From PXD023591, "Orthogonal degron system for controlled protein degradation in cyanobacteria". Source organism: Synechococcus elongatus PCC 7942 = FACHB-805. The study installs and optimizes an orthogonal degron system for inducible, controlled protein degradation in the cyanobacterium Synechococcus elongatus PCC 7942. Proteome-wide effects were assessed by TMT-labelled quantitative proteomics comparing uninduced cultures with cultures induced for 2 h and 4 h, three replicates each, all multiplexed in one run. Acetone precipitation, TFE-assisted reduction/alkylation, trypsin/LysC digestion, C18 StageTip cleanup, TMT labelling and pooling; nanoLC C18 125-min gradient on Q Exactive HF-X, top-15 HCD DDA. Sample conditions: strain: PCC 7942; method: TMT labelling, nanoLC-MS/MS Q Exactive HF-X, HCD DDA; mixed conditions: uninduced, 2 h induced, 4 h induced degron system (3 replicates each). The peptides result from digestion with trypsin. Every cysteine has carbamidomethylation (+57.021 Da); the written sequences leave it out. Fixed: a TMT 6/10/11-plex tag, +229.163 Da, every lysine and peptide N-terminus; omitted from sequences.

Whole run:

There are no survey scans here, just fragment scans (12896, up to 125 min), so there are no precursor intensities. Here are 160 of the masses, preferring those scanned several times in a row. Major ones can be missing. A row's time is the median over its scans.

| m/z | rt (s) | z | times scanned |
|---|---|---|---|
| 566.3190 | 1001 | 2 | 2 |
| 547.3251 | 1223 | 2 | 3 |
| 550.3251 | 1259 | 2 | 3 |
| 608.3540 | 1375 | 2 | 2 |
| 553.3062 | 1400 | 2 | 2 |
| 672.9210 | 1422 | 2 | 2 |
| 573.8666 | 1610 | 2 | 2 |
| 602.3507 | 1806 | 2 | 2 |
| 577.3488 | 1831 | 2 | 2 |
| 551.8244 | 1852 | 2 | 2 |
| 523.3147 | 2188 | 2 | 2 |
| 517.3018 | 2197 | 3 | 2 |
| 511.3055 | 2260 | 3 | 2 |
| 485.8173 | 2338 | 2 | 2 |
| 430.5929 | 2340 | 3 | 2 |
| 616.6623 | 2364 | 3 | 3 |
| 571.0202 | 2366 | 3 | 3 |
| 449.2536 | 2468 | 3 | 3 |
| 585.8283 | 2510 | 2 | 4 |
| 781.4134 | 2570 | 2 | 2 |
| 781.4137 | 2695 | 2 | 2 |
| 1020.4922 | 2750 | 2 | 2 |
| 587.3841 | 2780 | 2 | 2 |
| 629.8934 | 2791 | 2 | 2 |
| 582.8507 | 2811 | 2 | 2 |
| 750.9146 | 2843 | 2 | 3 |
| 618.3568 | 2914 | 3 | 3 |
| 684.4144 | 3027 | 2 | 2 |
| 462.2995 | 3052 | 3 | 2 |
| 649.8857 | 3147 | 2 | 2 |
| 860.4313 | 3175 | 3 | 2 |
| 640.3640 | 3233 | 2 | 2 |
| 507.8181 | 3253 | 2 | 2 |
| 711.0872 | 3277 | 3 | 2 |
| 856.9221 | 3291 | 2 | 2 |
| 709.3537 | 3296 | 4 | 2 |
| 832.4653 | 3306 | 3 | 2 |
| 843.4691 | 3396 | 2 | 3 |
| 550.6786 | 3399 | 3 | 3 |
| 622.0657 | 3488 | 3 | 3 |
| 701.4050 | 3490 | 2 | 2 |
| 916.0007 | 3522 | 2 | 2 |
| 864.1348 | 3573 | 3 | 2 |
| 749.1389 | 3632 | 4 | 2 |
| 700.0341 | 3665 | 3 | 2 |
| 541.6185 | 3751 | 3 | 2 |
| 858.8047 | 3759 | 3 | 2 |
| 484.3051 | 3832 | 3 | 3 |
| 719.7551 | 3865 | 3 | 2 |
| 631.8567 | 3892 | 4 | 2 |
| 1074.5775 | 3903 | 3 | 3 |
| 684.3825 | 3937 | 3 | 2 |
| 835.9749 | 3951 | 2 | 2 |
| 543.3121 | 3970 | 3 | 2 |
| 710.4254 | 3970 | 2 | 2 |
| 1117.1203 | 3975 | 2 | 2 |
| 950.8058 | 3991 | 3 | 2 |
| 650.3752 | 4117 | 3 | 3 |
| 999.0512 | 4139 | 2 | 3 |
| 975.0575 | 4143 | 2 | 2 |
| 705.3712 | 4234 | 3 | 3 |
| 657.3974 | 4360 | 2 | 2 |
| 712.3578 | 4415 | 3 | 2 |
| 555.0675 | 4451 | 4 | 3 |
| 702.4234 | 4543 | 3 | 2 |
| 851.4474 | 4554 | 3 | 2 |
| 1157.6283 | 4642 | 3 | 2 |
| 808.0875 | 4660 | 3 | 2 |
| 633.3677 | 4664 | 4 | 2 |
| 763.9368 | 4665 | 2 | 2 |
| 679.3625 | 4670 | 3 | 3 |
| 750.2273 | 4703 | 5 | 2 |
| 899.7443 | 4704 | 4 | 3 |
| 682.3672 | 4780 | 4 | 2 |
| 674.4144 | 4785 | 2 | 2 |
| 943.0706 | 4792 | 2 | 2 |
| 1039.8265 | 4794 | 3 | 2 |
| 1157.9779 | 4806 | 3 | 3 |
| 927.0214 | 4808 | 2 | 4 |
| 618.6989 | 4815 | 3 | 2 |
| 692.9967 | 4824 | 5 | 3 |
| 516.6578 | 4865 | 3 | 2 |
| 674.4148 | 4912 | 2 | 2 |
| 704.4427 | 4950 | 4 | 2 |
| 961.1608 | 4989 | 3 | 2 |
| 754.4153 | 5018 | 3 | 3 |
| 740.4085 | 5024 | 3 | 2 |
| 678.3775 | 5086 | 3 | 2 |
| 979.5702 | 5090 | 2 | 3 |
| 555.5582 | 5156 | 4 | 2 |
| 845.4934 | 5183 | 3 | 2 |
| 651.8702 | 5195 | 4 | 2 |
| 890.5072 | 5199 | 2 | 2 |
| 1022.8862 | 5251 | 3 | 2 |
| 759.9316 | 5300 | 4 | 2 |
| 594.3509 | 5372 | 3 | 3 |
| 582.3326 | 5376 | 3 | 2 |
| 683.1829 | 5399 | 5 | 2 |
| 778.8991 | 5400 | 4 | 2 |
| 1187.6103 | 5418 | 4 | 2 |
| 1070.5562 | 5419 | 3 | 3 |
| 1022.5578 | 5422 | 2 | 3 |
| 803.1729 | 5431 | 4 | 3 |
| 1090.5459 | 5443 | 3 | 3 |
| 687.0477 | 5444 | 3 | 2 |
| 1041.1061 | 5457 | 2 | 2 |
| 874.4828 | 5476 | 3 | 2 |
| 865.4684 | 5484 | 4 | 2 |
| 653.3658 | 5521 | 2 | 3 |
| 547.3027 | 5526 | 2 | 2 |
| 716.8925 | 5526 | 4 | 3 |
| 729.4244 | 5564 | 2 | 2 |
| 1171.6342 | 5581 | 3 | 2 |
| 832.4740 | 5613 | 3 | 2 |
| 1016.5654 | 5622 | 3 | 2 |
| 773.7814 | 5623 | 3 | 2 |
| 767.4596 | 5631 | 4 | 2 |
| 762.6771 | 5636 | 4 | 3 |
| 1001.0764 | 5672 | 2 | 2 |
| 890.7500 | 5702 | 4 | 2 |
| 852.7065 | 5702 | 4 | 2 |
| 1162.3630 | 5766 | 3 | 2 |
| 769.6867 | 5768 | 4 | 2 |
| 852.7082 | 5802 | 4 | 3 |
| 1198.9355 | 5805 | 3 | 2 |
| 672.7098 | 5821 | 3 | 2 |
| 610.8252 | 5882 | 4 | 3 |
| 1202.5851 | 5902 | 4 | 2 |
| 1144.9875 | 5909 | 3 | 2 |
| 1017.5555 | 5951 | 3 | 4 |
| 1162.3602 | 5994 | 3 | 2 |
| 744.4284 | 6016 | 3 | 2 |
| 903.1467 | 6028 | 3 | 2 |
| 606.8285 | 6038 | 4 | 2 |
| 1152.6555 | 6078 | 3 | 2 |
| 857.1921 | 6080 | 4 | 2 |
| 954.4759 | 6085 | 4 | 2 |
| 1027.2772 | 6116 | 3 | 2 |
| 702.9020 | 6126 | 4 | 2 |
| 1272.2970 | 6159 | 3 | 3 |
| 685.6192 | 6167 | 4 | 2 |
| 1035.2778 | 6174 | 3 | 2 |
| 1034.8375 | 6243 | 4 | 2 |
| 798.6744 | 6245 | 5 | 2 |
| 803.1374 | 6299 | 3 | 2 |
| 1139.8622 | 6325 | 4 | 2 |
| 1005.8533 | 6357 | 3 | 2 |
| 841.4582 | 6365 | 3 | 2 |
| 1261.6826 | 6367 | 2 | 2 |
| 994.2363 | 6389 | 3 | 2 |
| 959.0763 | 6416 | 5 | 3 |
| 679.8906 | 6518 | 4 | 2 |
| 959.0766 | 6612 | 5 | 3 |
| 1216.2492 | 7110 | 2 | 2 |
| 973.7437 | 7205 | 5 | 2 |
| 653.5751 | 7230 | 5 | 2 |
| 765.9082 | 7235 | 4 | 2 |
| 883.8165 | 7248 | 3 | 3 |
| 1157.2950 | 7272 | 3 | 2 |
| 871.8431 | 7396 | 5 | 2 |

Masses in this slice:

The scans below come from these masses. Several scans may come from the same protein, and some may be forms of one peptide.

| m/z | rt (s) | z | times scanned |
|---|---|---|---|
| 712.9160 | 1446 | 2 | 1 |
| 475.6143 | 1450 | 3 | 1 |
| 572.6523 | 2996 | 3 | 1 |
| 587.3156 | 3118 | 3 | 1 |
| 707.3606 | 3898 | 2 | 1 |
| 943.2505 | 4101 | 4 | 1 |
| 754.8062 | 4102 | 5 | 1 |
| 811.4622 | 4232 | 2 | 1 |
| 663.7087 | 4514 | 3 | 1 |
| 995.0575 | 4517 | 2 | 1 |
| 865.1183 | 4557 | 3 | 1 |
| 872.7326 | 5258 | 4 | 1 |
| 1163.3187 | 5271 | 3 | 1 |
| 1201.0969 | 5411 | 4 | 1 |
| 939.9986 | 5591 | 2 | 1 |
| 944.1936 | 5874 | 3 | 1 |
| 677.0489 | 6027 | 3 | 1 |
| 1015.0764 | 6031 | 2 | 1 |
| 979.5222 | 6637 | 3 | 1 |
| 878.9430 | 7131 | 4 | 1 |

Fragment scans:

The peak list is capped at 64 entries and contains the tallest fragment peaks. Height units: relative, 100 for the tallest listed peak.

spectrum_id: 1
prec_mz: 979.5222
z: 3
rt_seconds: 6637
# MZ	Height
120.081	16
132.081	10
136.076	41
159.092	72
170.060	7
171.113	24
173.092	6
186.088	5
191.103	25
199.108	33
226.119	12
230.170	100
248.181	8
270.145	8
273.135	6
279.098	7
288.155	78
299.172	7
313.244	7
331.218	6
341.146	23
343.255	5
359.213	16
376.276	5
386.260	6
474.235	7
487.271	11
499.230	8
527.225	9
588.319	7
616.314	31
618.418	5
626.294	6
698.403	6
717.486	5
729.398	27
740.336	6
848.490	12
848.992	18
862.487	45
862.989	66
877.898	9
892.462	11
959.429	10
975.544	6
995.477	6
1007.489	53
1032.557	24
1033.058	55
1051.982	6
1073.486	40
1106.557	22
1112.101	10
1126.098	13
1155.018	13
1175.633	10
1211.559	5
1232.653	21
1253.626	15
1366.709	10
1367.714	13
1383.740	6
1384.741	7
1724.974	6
Peaks accounted for: 191.103 = y2 +TA; 288.155 = y3 +P; 474.235 = y4 +W; 359.213 = b1 +E; 487.271 = b2 +Q; 616.314 = b3 +E; 729.398 = b4 +L; 892.462 = b5 +Y; 1007.489 = b6 +D; 1106.557 = b7 +V; 1253.626 = b8 +F; 1366.709 = b9 +L; 862.487 = b10^2 +K; 1032.557 = b13^2 +PQD; 173.092 = y2-H2O; 270.145 = y3-H2O; 331.218 = a1; 588.319 = a3; 171.113 = internal PT-CO; 199.108 = internal PT; 226.119 = internal PQ; 279.098 = internal YD; 341.146 = internal PQD; 499.230 = internal NWPT; 527.225 = internal PQDW; 618.418 = internal FLK; 626.294 = internal PQDWV; 698.403 = internal KPQD; 717.486 = internal VFLK; 740.336 = internal PQDWVN; 120.081 = immonium F; 136.076 = immonium Y; 159.092 = immonium W; 230.170 = intact tag; 862.989 = b10^2 M+1; 1033.058 = b13^2 M+1; 1367.714 = b9 M+1
Plausible peptides: {"EQELYDVFLKPQDWVNWPTA": "90%"}

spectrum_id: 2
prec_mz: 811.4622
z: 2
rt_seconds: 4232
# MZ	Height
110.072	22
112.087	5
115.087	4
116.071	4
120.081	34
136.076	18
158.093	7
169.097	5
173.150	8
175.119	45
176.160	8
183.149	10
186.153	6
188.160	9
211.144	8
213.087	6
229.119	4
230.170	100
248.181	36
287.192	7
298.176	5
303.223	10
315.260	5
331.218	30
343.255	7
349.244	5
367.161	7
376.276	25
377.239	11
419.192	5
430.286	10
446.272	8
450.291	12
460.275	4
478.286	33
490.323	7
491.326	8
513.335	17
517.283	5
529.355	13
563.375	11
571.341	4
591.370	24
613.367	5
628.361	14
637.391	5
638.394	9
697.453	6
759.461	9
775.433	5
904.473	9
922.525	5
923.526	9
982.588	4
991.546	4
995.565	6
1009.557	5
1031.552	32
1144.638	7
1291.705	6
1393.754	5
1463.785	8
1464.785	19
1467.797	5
Peaks accounted for: 175.119 = y1 +R; 613.367 = y5; 1031.552 = y9; 1144.638 = y10 +L; 1291.705 = y11 +F; 331.218 = b1 +T; 478.286 = b2 +F; 591.370 = b3 +L; 759.461 = b5 +PA; 922.525 = b6 +Y; 1009.557 = b7 +S; 158.093 = y1-NH3; 460.275 = b2-H2O; 991.546 = b7-H2O; 303.223 = a1; 450.291 = a2; 563.375 = a3; 298.176 = internal SPI; 419.192 = internal PAYS; 112.087 = immonium R-NH3; 120.081 = immonium F; 136.076 = immonium Y; 230.170 = intact tag
Plausible peptides: {"TFLPAYSPIVER": "99%"}

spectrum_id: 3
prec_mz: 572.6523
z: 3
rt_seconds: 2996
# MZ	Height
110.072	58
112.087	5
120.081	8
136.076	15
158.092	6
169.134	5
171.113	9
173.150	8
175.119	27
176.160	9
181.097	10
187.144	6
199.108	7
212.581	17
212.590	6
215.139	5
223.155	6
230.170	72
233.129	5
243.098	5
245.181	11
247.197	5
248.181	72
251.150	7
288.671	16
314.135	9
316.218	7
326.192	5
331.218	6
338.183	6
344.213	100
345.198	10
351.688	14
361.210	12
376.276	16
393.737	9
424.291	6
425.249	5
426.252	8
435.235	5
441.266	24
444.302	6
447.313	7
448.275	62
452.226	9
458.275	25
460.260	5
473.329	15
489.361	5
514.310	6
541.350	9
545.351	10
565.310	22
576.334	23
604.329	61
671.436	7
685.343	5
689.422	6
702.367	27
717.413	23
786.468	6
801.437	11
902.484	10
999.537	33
Peaks accounted for: 175.119 = y1 +R; 338.183 = y2 +Y; 452.226 = y3 +N; 565.310 = y4 +L; 702.367 = y5 +H; 351.688 = y5^2; 801.437 = y6 +V; 902.484 = y7 +T; 999.537 = y8 +P; 344.213 = b1 +N; 441.266 = b2 +P; 604.329 = b3 +Y; 717.413 = b4 +I; 158.092 = y1-NH3; 685.343 = y5-NH3; 316.218 = a1; 689.422 = a4; 171.113 = internal PT-CO; 181.097 = internal PT-H2O; 199.108 = internal PT; 223.155 = internal HL-CO; 251.150 = internal HL; 435.235 = internal PTVH; 110.072 = immonium H; 112.087 = immonium R-NH3; 136.076 = immonium Y; 230.170 = intact tag
Plausible peptides: {"NPYIPTVHLNYR": "99%"}

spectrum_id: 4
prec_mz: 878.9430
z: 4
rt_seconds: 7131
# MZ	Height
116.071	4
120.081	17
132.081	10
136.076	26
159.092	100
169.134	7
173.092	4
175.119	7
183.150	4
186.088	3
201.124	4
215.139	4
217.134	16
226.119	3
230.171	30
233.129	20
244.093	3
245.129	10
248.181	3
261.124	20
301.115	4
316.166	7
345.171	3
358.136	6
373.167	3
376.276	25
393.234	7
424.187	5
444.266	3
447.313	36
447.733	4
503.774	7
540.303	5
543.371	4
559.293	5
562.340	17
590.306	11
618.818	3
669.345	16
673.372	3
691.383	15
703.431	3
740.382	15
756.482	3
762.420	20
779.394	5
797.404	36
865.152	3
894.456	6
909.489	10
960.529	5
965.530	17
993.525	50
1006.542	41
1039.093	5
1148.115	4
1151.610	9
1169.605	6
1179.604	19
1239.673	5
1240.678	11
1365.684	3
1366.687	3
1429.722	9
Peaks accounted for: 376.276 = y1 +K; 447.313 = y2 +A; 562.340 = y3 +D; 691.383 = y4 +E; 762.420 = y5 +A; 909.489 = y6 +F; 1006.542 = y7 +P; 503.774 = y7^2; 1169.605 = y8 +Y; 1429.722 = y10 +PY; 393.234 = b1 +Y; 540.303 = b2 +F; 669.345 = b3 +E; 740.382 = b4 +A; 797.404 = b5 +G; 894.456 = b6 +P; 993.525 = b7 +V; 1179.604 = b8 +W; 1365.684 = b9 +W; 673.372 = y4-H2O; 779.394 = b5-H2O; 965.530 = a7; 1151.610 = a8; 186.088 = internal GGA; 215.139 = internal LT; 217.134 = internal PF-CO; 226.119 = internal AGP; 233.129 = internal PY-CO; 244.093 = internal GAD; 245.129 = internal PF; 261.124 = internal PY; 301.115 = internal GGAD; 316.166 = internal PFA; 345.171 = internal WW-CO; 373.167 = internal WW; 424.187 = internal PYY; 120.081 = immonium F; 136.076 = immonium Y; 159.092 = immonium W; 230.171 = intact tag; 1366.687 = b9 M+1
Plausible peptides: {"YFEAGPVWWFGGGADLTPYYPFAEDAK": "99%"}

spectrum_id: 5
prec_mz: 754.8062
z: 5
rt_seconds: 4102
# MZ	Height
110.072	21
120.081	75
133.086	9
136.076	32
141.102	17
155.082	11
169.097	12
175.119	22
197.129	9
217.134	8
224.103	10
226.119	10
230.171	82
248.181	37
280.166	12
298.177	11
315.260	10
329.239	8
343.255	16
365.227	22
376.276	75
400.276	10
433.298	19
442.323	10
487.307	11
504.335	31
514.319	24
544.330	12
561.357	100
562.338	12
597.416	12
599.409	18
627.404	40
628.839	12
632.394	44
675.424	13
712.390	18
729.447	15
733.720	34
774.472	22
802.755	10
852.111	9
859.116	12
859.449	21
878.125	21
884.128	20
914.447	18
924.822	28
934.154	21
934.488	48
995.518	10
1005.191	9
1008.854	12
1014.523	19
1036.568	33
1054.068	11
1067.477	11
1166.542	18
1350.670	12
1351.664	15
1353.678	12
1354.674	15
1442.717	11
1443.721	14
Peaks accounted for: 376.276 = y1 +K; 504.335 = y2 +Q; 561.357 = y3 +G; 632.394 = y4 +A; 729.447 = y5 +P; 365.227 = y5^2; 400.276 = b2 +GI; 514.319 = b4 +GG; 627.404 = b5 +I; 774.472 = b6 +F; 1036.568 = b8 +FD; 1442.717 = b11 +YQD; 914.447 = b15^2; 859.116 = b19^3; 878.125 = b20^3 +G; 934.154 = b22^3 +PA; 995.518 = b24^3 +PS; 1014.523 = b25^3 +G; 487.307 = y2-NH3; 544.330 = y3-NH3; 599.409 = a5; 141.102 = internal PA-CO; 155.082 = internal GP; 169.097 = internal PA; 226.119 = internal GPA; 120.081 = immonium F; 136.076 = immonium Y; 230.171 = intact tag; 859.449 = b19^3 M+1; 934.488 = b22^3 M+1; 1443.721 = b11 M+1
Plausible peptides: {"GIGGIFFDYQDGRGDLYNKGPAPSGPAGQK": "99%"}

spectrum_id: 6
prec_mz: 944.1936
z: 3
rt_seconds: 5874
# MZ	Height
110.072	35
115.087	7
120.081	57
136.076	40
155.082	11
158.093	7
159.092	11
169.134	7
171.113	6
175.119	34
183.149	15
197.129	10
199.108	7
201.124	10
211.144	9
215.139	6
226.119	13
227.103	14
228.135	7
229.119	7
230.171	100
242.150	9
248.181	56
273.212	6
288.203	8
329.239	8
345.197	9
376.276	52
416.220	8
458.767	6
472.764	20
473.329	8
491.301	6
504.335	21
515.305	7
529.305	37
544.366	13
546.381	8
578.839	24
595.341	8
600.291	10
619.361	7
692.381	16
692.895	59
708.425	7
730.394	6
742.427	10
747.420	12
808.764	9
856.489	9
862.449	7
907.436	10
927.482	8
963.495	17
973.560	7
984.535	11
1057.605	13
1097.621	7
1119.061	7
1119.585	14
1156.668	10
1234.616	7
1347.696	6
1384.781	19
Peaks accounted for: 376.276 = y1 +K; 504.335 = y2 +Q; 619.361 = y3 +D; 747.420 = y4 +Q; 862.449 = y5 +D; 963.495 = y6 +T; 1119.585 = y8 +GV; 1234.616 = y9 +D; 1347.696 = y10 +L; 416.220 = b5^2; 472.764 = b6^2 +L; 1057.605 = b7 +L; 529.305 = b7^2; 1156.668 = b8 +V; 578.839 = b8^2; 1384.781 = b10 +ID; 692.895 = b10^2; 742.427 = b11^2 +V; 856.489 = b13^2 +LD; 730.394 = y4-NH3; 230.171 = intact tag
Plausible peptides: {"RADVCLLVIDVLDGVTDQDQK": "90%"}

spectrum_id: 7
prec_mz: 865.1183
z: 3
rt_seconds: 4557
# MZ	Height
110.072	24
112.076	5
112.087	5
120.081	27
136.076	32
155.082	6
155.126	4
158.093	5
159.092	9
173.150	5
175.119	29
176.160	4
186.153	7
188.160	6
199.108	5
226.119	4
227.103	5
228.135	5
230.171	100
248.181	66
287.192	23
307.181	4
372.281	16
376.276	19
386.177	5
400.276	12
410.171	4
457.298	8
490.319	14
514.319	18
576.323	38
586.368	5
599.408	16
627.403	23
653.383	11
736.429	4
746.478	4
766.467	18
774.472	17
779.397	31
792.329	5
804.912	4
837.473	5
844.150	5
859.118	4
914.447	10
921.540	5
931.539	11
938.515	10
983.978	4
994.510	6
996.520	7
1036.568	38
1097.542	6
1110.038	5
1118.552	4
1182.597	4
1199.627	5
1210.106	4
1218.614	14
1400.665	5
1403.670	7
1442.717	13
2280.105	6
Relative to scan 5, this peptide measures about 1176.66 Da lighter. Recurring here: that scan's b2, b4, b5, b6, b8, b11, b15^2 and y1.
Peaks accounted for: 376.276 = y1 +K; 490.319 = y2 +N; 653.383 = y3 +Y; 766.467 = y4 +L; 938.515 = y6 +GD; 576.323 = y8^2 +GR; 779.397 = y11^2 +YQD; 983.978 = y14^2 +FFD; 1097.542 = y17^2 +GGI; 287.192 = b1 +G; 400.276 = b2 +I; 457.298 = b3 +G; 514.319 = b4 +G; 627.403 = b5 +I; 774.472 = b6 +F; 921.540 = b7 +F; 1036.568 = b8 +D; 1199.627 = b9 +Y; 1442.717 = b11 +QD; 914.447 = b15^2; 372.281 = a2; 599.408 = a5; 746.478 = a6; 859.118 = precursor-H2O^3; 228.135 = internal IGG; 386.177 = internal DGRG; 410.171 = internal FFD; 112.087 = immonium R-NH3; 120.081 = immonium F; 136.076 = immonium Y; 230.171 = intact tag
Plausible peptides: {"GIGGIFFDYQDGRGDLYNK": "99%"}

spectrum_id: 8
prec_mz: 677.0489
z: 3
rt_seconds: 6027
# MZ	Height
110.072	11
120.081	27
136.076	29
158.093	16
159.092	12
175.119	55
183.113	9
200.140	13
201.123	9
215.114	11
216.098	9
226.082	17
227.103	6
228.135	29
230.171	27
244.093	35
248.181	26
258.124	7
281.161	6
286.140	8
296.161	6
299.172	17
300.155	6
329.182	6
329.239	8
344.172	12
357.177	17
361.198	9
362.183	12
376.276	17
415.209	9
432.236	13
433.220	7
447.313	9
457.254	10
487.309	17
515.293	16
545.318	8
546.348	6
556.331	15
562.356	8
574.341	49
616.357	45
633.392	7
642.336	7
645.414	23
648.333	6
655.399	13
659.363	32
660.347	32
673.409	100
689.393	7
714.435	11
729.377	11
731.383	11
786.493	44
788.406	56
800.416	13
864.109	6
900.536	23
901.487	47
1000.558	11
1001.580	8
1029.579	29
Peaks accounted for: 175.119 = y1 +R; 361.198 = y2 +W; 432.236 = y3 +A; 545.318 = y4 +I; 616.357 = y5 +A; 731.383 = y6 +D; 788.406 = y7 +G; 901.487 = y8 +L; 1000.558 = y9 +V; 329.239 = b1 +V; 487.309 = b3 +GT; 574.341 = b4 +S; 673.409 = b5 +V; 786.493 = b6 +I; 900.536 = b7 +N; 1029.579 = b8 +E; 158.093 = y1-NH3; 344.172 = y2-NH3; 415.209 = y3-NH3; 556.331 = b4-H2O; 655.399 = b5-H2O; 546.348 = a4; 645.414 = a5; 1001.580 = a8; 200.140 = internal IN-CO; 216.098 = internal NE-CO; 226.082 = internal NE-H2O; 228.135 = internal IN; 244.093 = internal NE; 258.124 = internal AW; 286.140 = internal LGD; 300.155 = internal DAI; 357.177 = internal INE; 159.092 = immonium W; 230.171 = intact tag
Plausible peptides: {"VGTSVINEVLGDAIAWR": "99%"}

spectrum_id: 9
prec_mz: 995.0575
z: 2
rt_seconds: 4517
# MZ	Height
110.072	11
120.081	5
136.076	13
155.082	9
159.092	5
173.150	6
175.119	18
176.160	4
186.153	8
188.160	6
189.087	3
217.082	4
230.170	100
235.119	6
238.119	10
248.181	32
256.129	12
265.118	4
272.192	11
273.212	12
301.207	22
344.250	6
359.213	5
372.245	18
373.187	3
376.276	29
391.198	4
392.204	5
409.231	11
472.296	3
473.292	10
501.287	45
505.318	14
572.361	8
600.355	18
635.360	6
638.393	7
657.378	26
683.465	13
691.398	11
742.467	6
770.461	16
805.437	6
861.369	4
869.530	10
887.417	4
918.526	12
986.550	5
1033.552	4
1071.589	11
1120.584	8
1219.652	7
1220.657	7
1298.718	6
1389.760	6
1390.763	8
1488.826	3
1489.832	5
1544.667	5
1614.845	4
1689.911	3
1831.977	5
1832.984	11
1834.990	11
Peaks accounted for: 376.276 = y1 +K; 505.318 = y2 +E; 691.398 = y3 +W; 805.437 = y4 +N; 918.526 = y5 +L; 1033.552 = y6 +D; 1120.584 = y7 +S; 1219.652 = y8 +V; 1389.760 = y10 +GI; 1488.826 = y11 +V; 301.207 = b1 +A; 372.245 = b2 +A; 501.287 = b3 +E; 600.355 = b4 +V; 657.378 = b5 +G; 770.461 = b6 +I; 869.530 = b7 +V; 1071.589 = b9 +SD; 1298.718 = b11 +LN; 273.212 = a1; 344.250 = a2; 473.292 = a3; 572.361 = a4; 742.467 = a6; 986.550 = precursor-NH3^2; 159.092 = immonium W; 230.170 = intact tag; 1220.657 = y8 M+1; 1390.763 = y10 M+1; 1489.832 = y11 M+1
Plausible peptides: {"AAEVGIVSDLNWEK": "99%"}

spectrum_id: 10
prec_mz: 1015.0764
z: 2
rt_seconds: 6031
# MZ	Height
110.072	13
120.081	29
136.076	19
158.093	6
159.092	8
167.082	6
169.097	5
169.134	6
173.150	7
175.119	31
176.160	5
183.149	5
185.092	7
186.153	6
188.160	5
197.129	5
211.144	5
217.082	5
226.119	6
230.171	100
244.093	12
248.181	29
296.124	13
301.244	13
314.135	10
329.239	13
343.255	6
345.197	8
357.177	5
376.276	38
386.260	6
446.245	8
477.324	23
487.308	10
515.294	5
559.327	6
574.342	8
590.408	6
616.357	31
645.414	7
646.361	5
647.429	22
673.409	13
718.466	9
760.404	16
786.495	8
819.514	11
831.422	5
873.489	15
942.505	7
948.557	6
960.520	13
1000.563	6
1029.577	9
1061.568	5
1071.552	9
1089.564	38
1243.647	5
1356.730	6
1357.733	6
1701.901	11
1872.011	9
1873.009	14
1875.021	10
Same neutral mass as scan 8, in a different charge state and at about the same time. Shared peaks include scan 8's b3, b4, b5, b6, b8, y1, y5 and y9.
Peaks accounted for: 175.119 = y1 +R; 616.357 = y5; 1000.563 = y9; 1243.647 = y11 +NE; 1356.730 = y12 +I; 329.239 = b1 +V; 386.260 = b2 +G; 487.308 = b3 +T; 574.342 = b4 +S; 673.409 = b5 +V; 786.495 = b6 +I; 1029.577 = b8 +NE; 158.093 = y1-NH3; 301.244 = a1; 645.414 = a5; 244.093 = internal GDA; 357.177 = internal INE; 159.092 = immonium W; 230.171 = intact tag; 1357.733 = y12 M+1
Plausible peptides: {"VGTSVINEVLGDAIAWR": "90%"}

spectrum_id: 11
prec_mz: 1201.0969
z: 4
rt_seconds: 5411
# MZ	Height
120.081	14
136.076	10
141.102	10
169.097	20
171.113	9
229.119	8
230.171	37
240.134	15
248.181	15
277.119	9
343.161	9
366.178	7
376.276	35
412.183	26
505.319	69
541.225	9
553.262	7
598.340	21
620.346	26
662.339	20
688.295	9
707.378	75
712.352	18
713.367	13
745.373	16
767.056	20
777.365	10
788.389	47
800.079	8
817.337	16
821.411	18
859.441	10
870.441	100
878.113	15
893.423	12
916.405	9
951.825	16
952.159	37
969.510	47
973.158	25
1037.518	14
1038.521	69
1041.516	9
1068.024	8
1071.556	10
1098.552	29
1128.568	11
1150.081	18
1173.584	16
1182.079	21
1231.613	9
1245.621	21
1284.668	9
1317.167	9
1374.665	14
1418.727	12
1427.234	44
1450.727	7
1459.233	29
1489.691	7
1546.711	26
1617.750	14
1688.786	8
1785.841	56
Peaks accounted for: 376.276 = y1 +K; 505.319 = y2 +E; 620.346 = y3 +D; 707.378 = y4 +S; 870.441 = y5 +Y; 969.510 = y6 +V; 1098.552 = y7 +E; 1245.621 = y8 +F; 1374.665 = y9 +E; 1489.691 = y10 +D; 1546.711 = y11 +G; 1617.750 = y12 +A; 1688.786 = y13 +A; 1785.841 = y14 +P; 893.423 = y14^2; 662.339 = b4; 777.365 = b5 +D; 553.262 = b8^2 +RGD; 745.373 = b11^2 +RVE; 1068.024 = b18^2; 712.352 = b18^3; 1182.079 = b20^2 +VE; 788.389 = b20^3; 1231.613 = b21^2 +V; 821.411 = b21^3; 878.113 = b23^3 +LG; 1459.233 = b26^2 +LGD; 973.158 = b26^3; 598.340 = b4-CH4SO; 713.367 = b5-CH4SO; 1041.516 = b8-CH4SO; 1450.727 = b26-NH3^2; 141.102 = internal PA-CO; 169.097 = internal PA; 171.113 = internal AV; 229.119 = internal VE; 240.134 = internal PAA; 277.119 = internal EF; 343.161 = internal GLGD; 412.183 = internal PAAGD; 541.225 = internal PAAGDE; 120.081 = immonium F; 136.076 = immonium Y; 230.171 = intact tag
Plausible peptides: {"AM(ox)VDDRGDRVEAATPSFAVEVLGLGDVPAAGDEFEVYSDEK": "90%"}

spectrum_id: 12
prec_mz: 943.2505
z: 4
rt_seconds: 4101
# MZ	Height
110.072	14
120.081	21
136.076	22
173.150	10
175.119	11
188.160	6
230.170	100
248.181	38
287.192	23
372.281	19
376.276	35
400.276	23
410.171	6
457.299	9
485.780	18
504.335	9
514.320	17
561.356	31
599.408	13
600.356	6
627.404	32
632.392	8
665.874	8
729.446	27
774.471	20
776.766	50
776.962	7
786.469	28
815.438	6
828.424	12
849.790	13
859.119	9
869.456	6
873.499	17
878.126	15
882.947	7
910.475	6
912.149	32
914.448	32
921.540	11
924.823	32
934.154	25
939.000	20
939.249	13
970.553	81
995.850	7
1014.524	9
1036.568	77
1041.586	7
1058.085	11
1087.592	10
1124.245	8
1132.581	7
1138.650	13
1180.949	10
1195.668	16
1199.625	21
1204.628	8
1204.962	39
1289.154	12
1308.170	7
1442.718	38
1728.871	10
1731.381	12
The same neutral mass as scan 5, in a different charge state and at about the same time. Shared peaks include scan 5's b20^3, b22^3, b25^3, y1, y2, y3, y4 and y5.
Peaks accounted for: 376.276 = y1 +K; 504.335 = y2 +Q; 561.356 = y3 +G; 632.392 = y4 +A; 729.446 = y5 +P; 786.469 = y6 +G; 873.499 = y7 +S; 970.553 = y8 +P; 485.780 = y8^2; 1041.586 = y9 +A; 1138.650 = y10 +P; 1195.668 = y11 +G; 776.962 = y12^2 +K; 1058.085 = y17^2; 776.766 = y19^3 +GR; 912.149 = y22^3 +YQD; 1124.245 = y28^3; 287.192 = b1 +G; 400.276 = b2 +I; 457.299 = b3 +G; 514.320 = b4 +G; 627.404 = b5 +I; 774.471 = b6 +F; 921.540 = b7 +F; 1036.568 = b8 +D; 1199.625 = b9 +Y; 1442.718 = b11 +QD; 828.424 = b13^2 +GR; 914.448 = b15^2 +GD; 859.119 = b19^3; 878.126 = b20^3 +G; 910.475 = b21^3 +P; 934.154 = b22^3 +A; 1014.524 = b25^3 +PSG; 1308.170 = b20-NH3^2; 372.281 = a2; 599.408 = a5; 939.000 = precursor-NH3^4; 410.171 = internal FFD; 120.081 = immonium F; 136.076 = immonium Y; 230.170 = intact tag; 939.249 = precursor-NH3^4 M+1
Plausible peptides: {"GIGGIFFDYQDGRGDLYNKGPAPSGPAGQK": "99%"}

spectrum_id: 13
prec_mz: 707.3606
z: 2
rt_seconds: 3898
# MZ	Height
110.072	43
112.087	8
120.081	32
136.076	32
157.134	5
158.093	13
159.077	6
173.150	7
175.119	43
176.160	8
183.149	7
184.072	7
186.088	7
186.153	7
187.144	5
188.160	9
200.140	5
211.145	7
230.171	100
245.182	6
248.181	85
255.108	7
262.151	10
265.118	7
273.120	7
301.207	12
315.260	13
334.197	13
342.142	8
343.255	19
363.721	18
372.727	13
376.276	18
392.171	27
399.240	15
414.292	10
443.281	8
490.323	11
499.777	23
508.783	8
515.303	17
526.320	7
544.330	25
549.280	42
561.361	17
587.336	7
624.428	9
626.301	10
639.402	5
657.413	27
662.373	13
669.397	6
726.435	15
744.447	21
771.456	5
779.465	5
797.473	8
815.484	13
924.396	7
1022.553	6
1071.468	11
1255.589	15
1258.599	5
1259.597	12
Peaks accounted for: 175.119 = y1 +R; 392.171 = y3 +CG; 924.396 = y8; 1071.468 = y9 +F; 343.255 = b1 +L; 490.323 = b2 +F; 561.361 = b3 +A; 779.465 = b5 +FA; 1022.553 = b7 +QD; 158.093 = y1-NH3; 315.260 = a1; 112.087 = immonium R-NH3; 120.081 = immonium F; 230.171 = intact tag
Plausible peptides: {"LFAFAQDCGR": "99%"}

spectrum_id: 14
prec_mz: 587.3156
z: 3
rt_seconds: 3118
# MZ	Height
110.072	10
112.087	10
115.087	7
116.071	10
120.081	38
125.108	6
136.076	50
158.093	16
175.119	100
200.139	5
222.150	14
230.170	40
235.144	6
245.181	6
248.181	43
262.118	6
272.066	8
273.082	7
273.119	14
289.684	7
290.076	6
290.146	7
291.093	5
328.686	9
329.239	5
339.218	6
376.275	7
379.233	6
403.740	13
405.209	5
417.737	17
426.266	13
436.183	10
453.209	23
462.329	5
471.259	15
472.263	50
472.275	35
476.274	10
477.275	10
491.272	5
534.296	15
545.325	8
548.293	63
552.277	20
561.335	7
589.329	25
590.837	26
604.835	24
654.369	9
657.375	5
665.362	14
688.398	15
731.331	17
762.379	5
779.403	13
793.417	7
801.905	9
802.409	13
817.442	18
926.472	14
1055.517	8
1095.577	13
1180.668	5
Peaks accounted for: 175.119 = y1 +R; 290.146 = y2 +D; 453.209 = y3 +Y; 552.277 = y4 +V; 665.362 = y5 +L; 779.403 = y6 +N; 926.472 = y7 +F; 1055.517 = y8 +E; 222.150 = b2^2 +GR; 417.737 = b5^2 +YVE; 491.272 = b6^2 +F; 1095.577 = b7 +N; 548.293 = b7^2; 604.835 = b8^2 +L; 654.369 = b9^2 +V; 793.417 = b11^2 +YD; 158.093 = y1-NH3; 273.119 = y2-NH3; 436.183 = y3-NH3; 762.379 = y6-NH3; 426.266 = b2-NH3; 589.329 = b3-NH3; 688.398 = b4-NH3; 817.442 = b5-NH3; 262.118 = internal FN; 112.087 = immonium R-NH3; 120.081 = immonium F; 136.076 = immonium Y; 230.170 = intact tag
Plausible peptides: {"GRYVEFNLVYDR": "99%"}

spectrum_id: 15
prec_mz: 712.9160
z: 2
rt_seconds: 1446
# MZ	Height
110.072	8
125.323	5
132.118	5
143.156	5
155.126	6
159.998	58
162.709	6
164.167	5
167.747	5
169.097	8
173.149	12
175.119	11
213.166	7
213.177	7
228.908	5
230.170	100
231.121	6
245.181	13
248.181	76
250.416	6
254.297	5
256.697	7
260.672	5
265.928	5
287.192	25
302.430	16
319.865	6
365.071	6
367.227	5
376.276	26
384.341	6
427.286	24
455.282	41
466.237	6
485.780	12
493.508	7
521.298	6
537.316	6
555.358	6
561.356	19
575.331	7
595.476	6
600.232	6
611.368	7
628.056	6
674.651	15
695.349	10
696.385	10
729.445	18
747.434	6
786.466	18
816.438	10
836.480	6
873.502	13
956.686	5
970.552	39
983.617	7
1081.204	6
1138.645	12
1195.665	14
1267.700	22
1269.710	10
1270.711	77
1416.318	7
Against scan 12, the neutral mass is about 2345.16 Da lighter. Recurring here: scan 12's y1, y3, y5, y6, y7, y8, y8^2 and y10.
Peaks accounted for: 376.276 = y1 +K; 561.356 = y3 +GQ; 729.445 = y5 +PA; 786.466 = y6 +G; 873.502 = y7 +S; 970.552 = y8 +P; 485.780 = y8^2; 521.298 = y9^2 +A; 1138.645 = y10 +P; 287.192 = b1 +G; 455.282 = b3 +PA; 696.385 = b6 +PSG; 427.286 = a3; 230.170 = intact tag
Plausible peptides: {"GPAPSGPAGQK": "99%"}

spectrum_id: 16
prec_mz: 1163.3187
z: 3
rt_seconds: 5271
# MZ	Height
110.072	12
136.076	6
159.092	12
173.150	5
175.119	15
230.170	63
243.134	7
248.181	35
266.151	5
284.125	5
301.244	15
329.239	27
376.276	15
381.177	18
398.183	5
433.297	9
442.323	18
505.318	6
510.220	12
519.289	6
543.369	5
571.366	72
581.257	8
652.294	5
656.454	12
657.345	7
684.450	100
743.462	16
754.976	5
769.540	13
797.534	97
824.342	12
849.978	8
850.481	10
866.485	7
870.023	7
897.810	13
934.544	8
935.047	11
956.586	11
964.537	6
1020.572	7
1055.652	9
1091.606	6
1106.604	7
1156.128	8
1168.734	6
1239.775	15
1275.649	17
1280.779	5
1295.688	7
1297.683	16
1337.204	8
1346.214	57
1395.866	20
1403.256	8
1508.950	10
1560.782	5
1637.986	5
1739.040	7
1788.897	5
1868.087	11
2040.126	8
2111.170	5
Peaks accounted for: 376.276 = y1 +K; 433.297 = y2 +G; 743.462 = y5 +PNV; 956.586 = y7 +GR; 1055.652 = y8 +V; 1168.734 = y9 +I; 1239.775 = y10 +A; 1395.866 = y12 +GV; 1508.950 = y13 +I; 754.976 = y13^2; 1637.986 = y14 +E; 1739.040 = y15 +T; 870.023 = y15^2; 1868.087 = y16 +E; 934.544 = y16^2; 2040.126 = y18 +GD; 1020.572 = y18^2; 2111.170 = y19 +A; 1091.606 = y20^2 +A; 1156.128 = y21^2 +E; 1297.683 = y24^2 +PAD; 1346.214 = y25^2 +P; 329.239 = b1 +V; 442.323 = b2 +L; 571.366 = b3 +E; 684.450 = b4 +L; 797.534 = b5 +L; 1337.204 = y25-H2O^2; 301.244 = a1; 543.369 = a3; 656.454 = a4; 769.540 = a5; 243.134 = internal LE; 266.151 = internal PPA; 284.125 = internal PAD; 381.177 = internal PPAD; 510.220 = internal PPADE; 581.257 = internal PPADEA; 230.170 = intact tag; 935.047 = y16^2 M+1
Plausible peptides: {"VLELLPPADEAAGDETEIGVAIVGRPNVGK": "99%"}

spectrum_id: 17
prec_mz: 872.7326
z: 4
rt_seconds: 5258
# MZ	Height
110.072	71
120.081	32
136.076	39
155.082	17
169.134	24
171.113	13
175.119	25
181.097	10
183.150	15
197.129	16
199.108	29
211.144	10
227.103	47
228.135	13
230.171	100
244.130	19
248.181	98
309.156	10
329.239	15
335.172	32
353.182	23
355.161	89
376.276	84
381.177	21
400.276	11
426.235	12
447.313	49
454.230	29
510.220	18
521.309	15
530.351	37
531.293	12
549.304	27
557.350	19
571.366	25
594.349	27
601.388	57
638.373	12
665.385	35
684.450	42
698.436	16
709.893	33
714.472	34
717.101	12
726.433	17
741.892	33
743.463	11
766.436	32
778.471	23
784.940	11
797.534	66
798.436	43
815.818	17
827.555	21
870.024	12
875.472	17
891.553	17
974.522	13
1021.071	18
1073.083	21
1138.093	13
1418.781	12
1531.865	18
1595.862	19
The same neutral mass as scan 16, in a different charge state and at about the same time. The peaks in common include that scan's b1, b3, b4, b5, y1, y5 and y15^2.
Peaks accounted for: 376.276 = y1 +K; 743.463 = y5; 698.436 = y12^2; 870.024 = y15^2 +TEI; 329.239 = b1 +V; 571.366 = b3 +LE; 684.450 = b4 +L; 797.534 = b5 +L; 726.433 = y5-NH3; 230.171 = intact tag
Plausible peptides: {"VLELLPPADEAAGDETEIGVAIVGRPNVGK": "90%"}

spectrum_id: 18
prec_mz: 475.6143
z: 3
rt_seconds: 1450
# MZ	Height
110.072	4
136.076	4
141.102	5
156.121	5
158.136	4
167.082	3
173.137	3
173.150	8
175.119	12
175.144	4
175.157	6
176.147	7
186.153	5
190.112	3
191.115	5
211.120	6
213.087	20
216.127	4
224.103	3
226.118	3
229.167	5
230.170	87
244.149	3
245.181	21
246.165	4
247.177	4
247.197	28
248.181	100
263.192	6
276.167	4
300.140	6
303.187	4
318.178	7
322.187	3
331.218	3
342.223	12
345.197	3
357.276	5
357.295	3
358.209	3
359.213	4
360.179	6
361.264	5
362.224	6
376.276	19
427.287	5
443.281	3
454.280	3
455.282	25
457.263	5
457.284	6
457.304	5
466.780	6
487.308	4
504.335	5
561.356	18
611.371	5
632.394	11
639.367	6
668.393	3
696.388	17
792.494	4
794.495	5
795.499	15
The same neutral mass as scan 15, at another charge and at about the same time. Shared peaks include scan 15's b3, b6, y1 and y3.
Peaks accounted for: 376.276 = y1 +K; 504.335 = y2 +Q; 561.356 = y3 +G; 632.394 = y4 +A; 455.282 = b3 +GPA; 639.367 = b5 +PS; 696.388 = b6 +G; 487.308 = y2-NH3; 427.287 = a3; 611.371 = a5; 668.393 = a6; 230.170 = intact tag
Plausible peptides: {"GPAPSGPAGQK": "99%"}

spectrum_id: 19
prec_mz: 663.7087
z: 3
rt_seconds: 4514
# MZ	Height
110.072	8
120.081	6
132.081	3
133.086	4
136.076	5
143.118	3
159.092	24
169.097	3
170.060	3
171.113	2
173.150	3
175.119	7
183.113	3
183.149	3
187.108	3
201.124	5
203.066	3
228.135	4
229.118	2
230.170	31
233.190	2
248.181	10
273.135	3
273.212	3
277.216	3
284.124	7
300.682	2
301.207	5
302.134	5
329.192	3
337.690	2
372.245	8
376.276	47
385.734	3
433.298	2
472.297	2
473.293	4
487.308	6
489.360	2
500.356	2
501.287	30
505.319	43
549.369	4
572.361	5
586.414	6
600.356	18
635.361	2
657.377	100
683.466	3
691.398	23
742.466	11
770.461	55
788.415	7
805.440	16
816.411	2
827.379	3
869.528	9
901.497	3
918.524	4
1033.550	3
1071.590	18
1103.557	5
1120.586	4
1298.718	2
The same neutral mass as scan 9, at another charge and at about the same time. Shared peaks include scan 9's b11, y1, y2, y3, y4, y5, y6 and y7.
Peaks accounted for: 376.276 = y1 +K; 505.319 = y2 +E; 691.398 = y3 +W; 805.440 = y4 +N; 918.524 = y5 +L; 1033.550 = y6 +D; 1120.586 = y7 +S; 301.207 = b1 +A; 372.245 = b2 +A; 501.287 = b3 +E; 600.356 = b4 +V; 657.377 = b5 +G; 770.461 = b6 +I; 869.528 = b7 +V; 1071.590 = b9 +SD; 1298.718 = b11 +LN; 487.308 = y2-H2O; 337.690 = y3-NH3^2; 788.415 = y4-NH3; 901.497 = y5-NH3; 1103.557 = y7-NH3; 273.212 = a1; 473.293 = a3; 572.361 = a4; 742.466 = a6; 143.118 = internal GI-CO; 169.097 = internal VS-H2O; 171.113 = internal GI; 187.108 = internal VS; 201.124 = internal EV-CO; 203.066 = internal SD; 228.135 = internal LN; 229.118 = internal EV; 284.124 = internal VSD-H2O; 302.134 = internal VSD; 159.092 = immonium W; 230.170 = intact tag
Plausible peptides: {"AAEVGIVSDLNWEK": "99%"}

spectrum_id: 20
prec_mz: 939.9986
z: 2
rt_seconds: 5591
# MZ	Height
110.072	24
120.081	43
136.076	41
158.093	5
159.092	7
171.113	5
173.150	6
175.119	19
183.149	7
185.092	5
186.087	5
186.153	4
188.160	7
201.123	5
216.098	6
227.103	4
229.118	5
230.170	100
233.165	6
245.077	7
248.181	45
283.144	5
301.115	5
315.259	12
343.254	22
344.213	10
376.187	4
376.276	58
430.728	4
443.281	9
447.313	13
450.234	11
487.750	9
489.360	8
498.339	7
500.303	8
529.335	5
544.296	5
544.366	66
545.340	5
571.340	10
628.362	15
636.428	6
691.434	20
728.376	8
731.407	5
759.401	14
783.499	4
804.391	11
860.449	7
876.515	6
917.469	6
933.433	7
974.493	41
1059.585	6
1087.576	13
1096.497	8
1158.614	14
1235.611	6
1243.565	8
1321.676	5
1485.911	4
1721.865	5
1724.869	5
Peaks accounted for: 376.276 = y1 +K; 489.360 = y2 +L; 636.428 = y3 +F; 783.499 = y4 +F; 343.254 = b1 +L; 529.335 = b2 +W; 804.391 = b4 +CD; 933.433 = b5 +E; 1096.497 = b6 +Y; 1243.565 = b7 +F; 315.259 = a1; 120.081 = immonium F; 136.076 = immonium Y; 159.092 = immonium W; 230.170 = intact tag
Plausible peptides: {"LWCDEYFFLK": "99%"}
Further peaks fit a co-eluting peptide: NVGAGMTGGLAYFLDEDGQFPAK/3 at m/z 939.48, with 443.281 = b2; 447.313 = y2; 500.303 = b3; 544.366 = y3; 571.340 = b4; 628.362 = b5; 691.434 = y4; 759.401 = b6; 860.449 = b7; 876.515 = y6; 917.469 = b8; 974.493 = b9; 1087.576 = b10; 1158.614 = b11; 1235.611 = y9; 1321.676 = b12

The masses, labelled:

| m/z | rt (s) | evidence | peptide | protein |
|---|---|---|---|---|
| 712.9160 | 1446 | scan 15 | GPAPSGPAGQK | hemF |
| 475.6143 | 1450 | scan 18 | GPAPSGPAGQK | hemF |
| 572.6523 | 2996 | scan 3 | NPYIPTVHLNYR | hemF |
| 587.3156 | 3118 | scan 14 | GRYVEFNLVYDR | hemF |
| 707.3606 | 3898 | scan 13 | LFAFAQDCGR | hemF |
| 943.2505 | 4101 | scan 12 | GIGGIFFDYQDGRGDLYNKGPAPSGPAGQK | hemF |
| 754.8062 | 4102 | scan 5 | GIGGIFFDYQDGRGDLYNKGPAPSGPAGQK | hemF |
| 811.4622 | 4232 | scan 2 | TFLPAYSPIVER | hemF |
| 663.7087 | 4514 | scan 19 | AAEVGIVSDLNWEK | hemF |
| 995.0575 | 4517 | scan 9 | AAEVGIVSDLNWEK | hemF |
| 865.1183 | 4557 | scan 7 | GIGGIFFDYQDGRGDLYNK | hemF |
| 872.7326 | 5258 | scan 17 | VLELLPPADEAAGDETEIGVAIVGRPNVGK | der |
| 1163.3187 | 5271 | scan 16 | VLELLPPADEAAGDETEIGVAIVGRPNVGK | der |
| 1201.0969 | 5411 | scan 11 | AM(ox)VDDRGDRVEAATPSFAVEVLGLGDVPAAGDEFEVYSDEK | - |
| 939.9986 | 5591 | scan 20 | LWCDEYFFLK | hemF |
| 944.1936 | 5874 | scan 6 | RADVCLLVIDVLDGVTDQDQK | der |
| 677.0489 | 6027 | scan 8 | VGTSVINEVLGDAIAWR | der |
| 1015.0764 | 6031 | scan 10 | VGTSVINEVLGDAIAWR | der |
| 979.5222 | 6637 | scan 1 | EQELYDVFLKPQDWVNWPTA | hemF |
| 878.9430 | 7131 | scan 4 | YFEAGPVWWFGGGADLTPYYPFAEDAK | hemF |

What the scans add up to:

- Scans 1, 2, 3, 4, 5, 7, 9, 12, 13, 14, 15, 18, 19 and 20: 11 peptides of Oxygen-dependent coproporphyrinogen-III oxidase (hemF, Q5N3S5). These scans cover residues 114-152, 175-184, 191-256, 275-286 and 323-342 of its 342 residues.
- Scans 6, 8, 10, 16 and 17: 3 peptides of GTPase Der (der, Q31KP9). These scans cover residues 161-190, 259-279 and 356-372 of its 453 residues.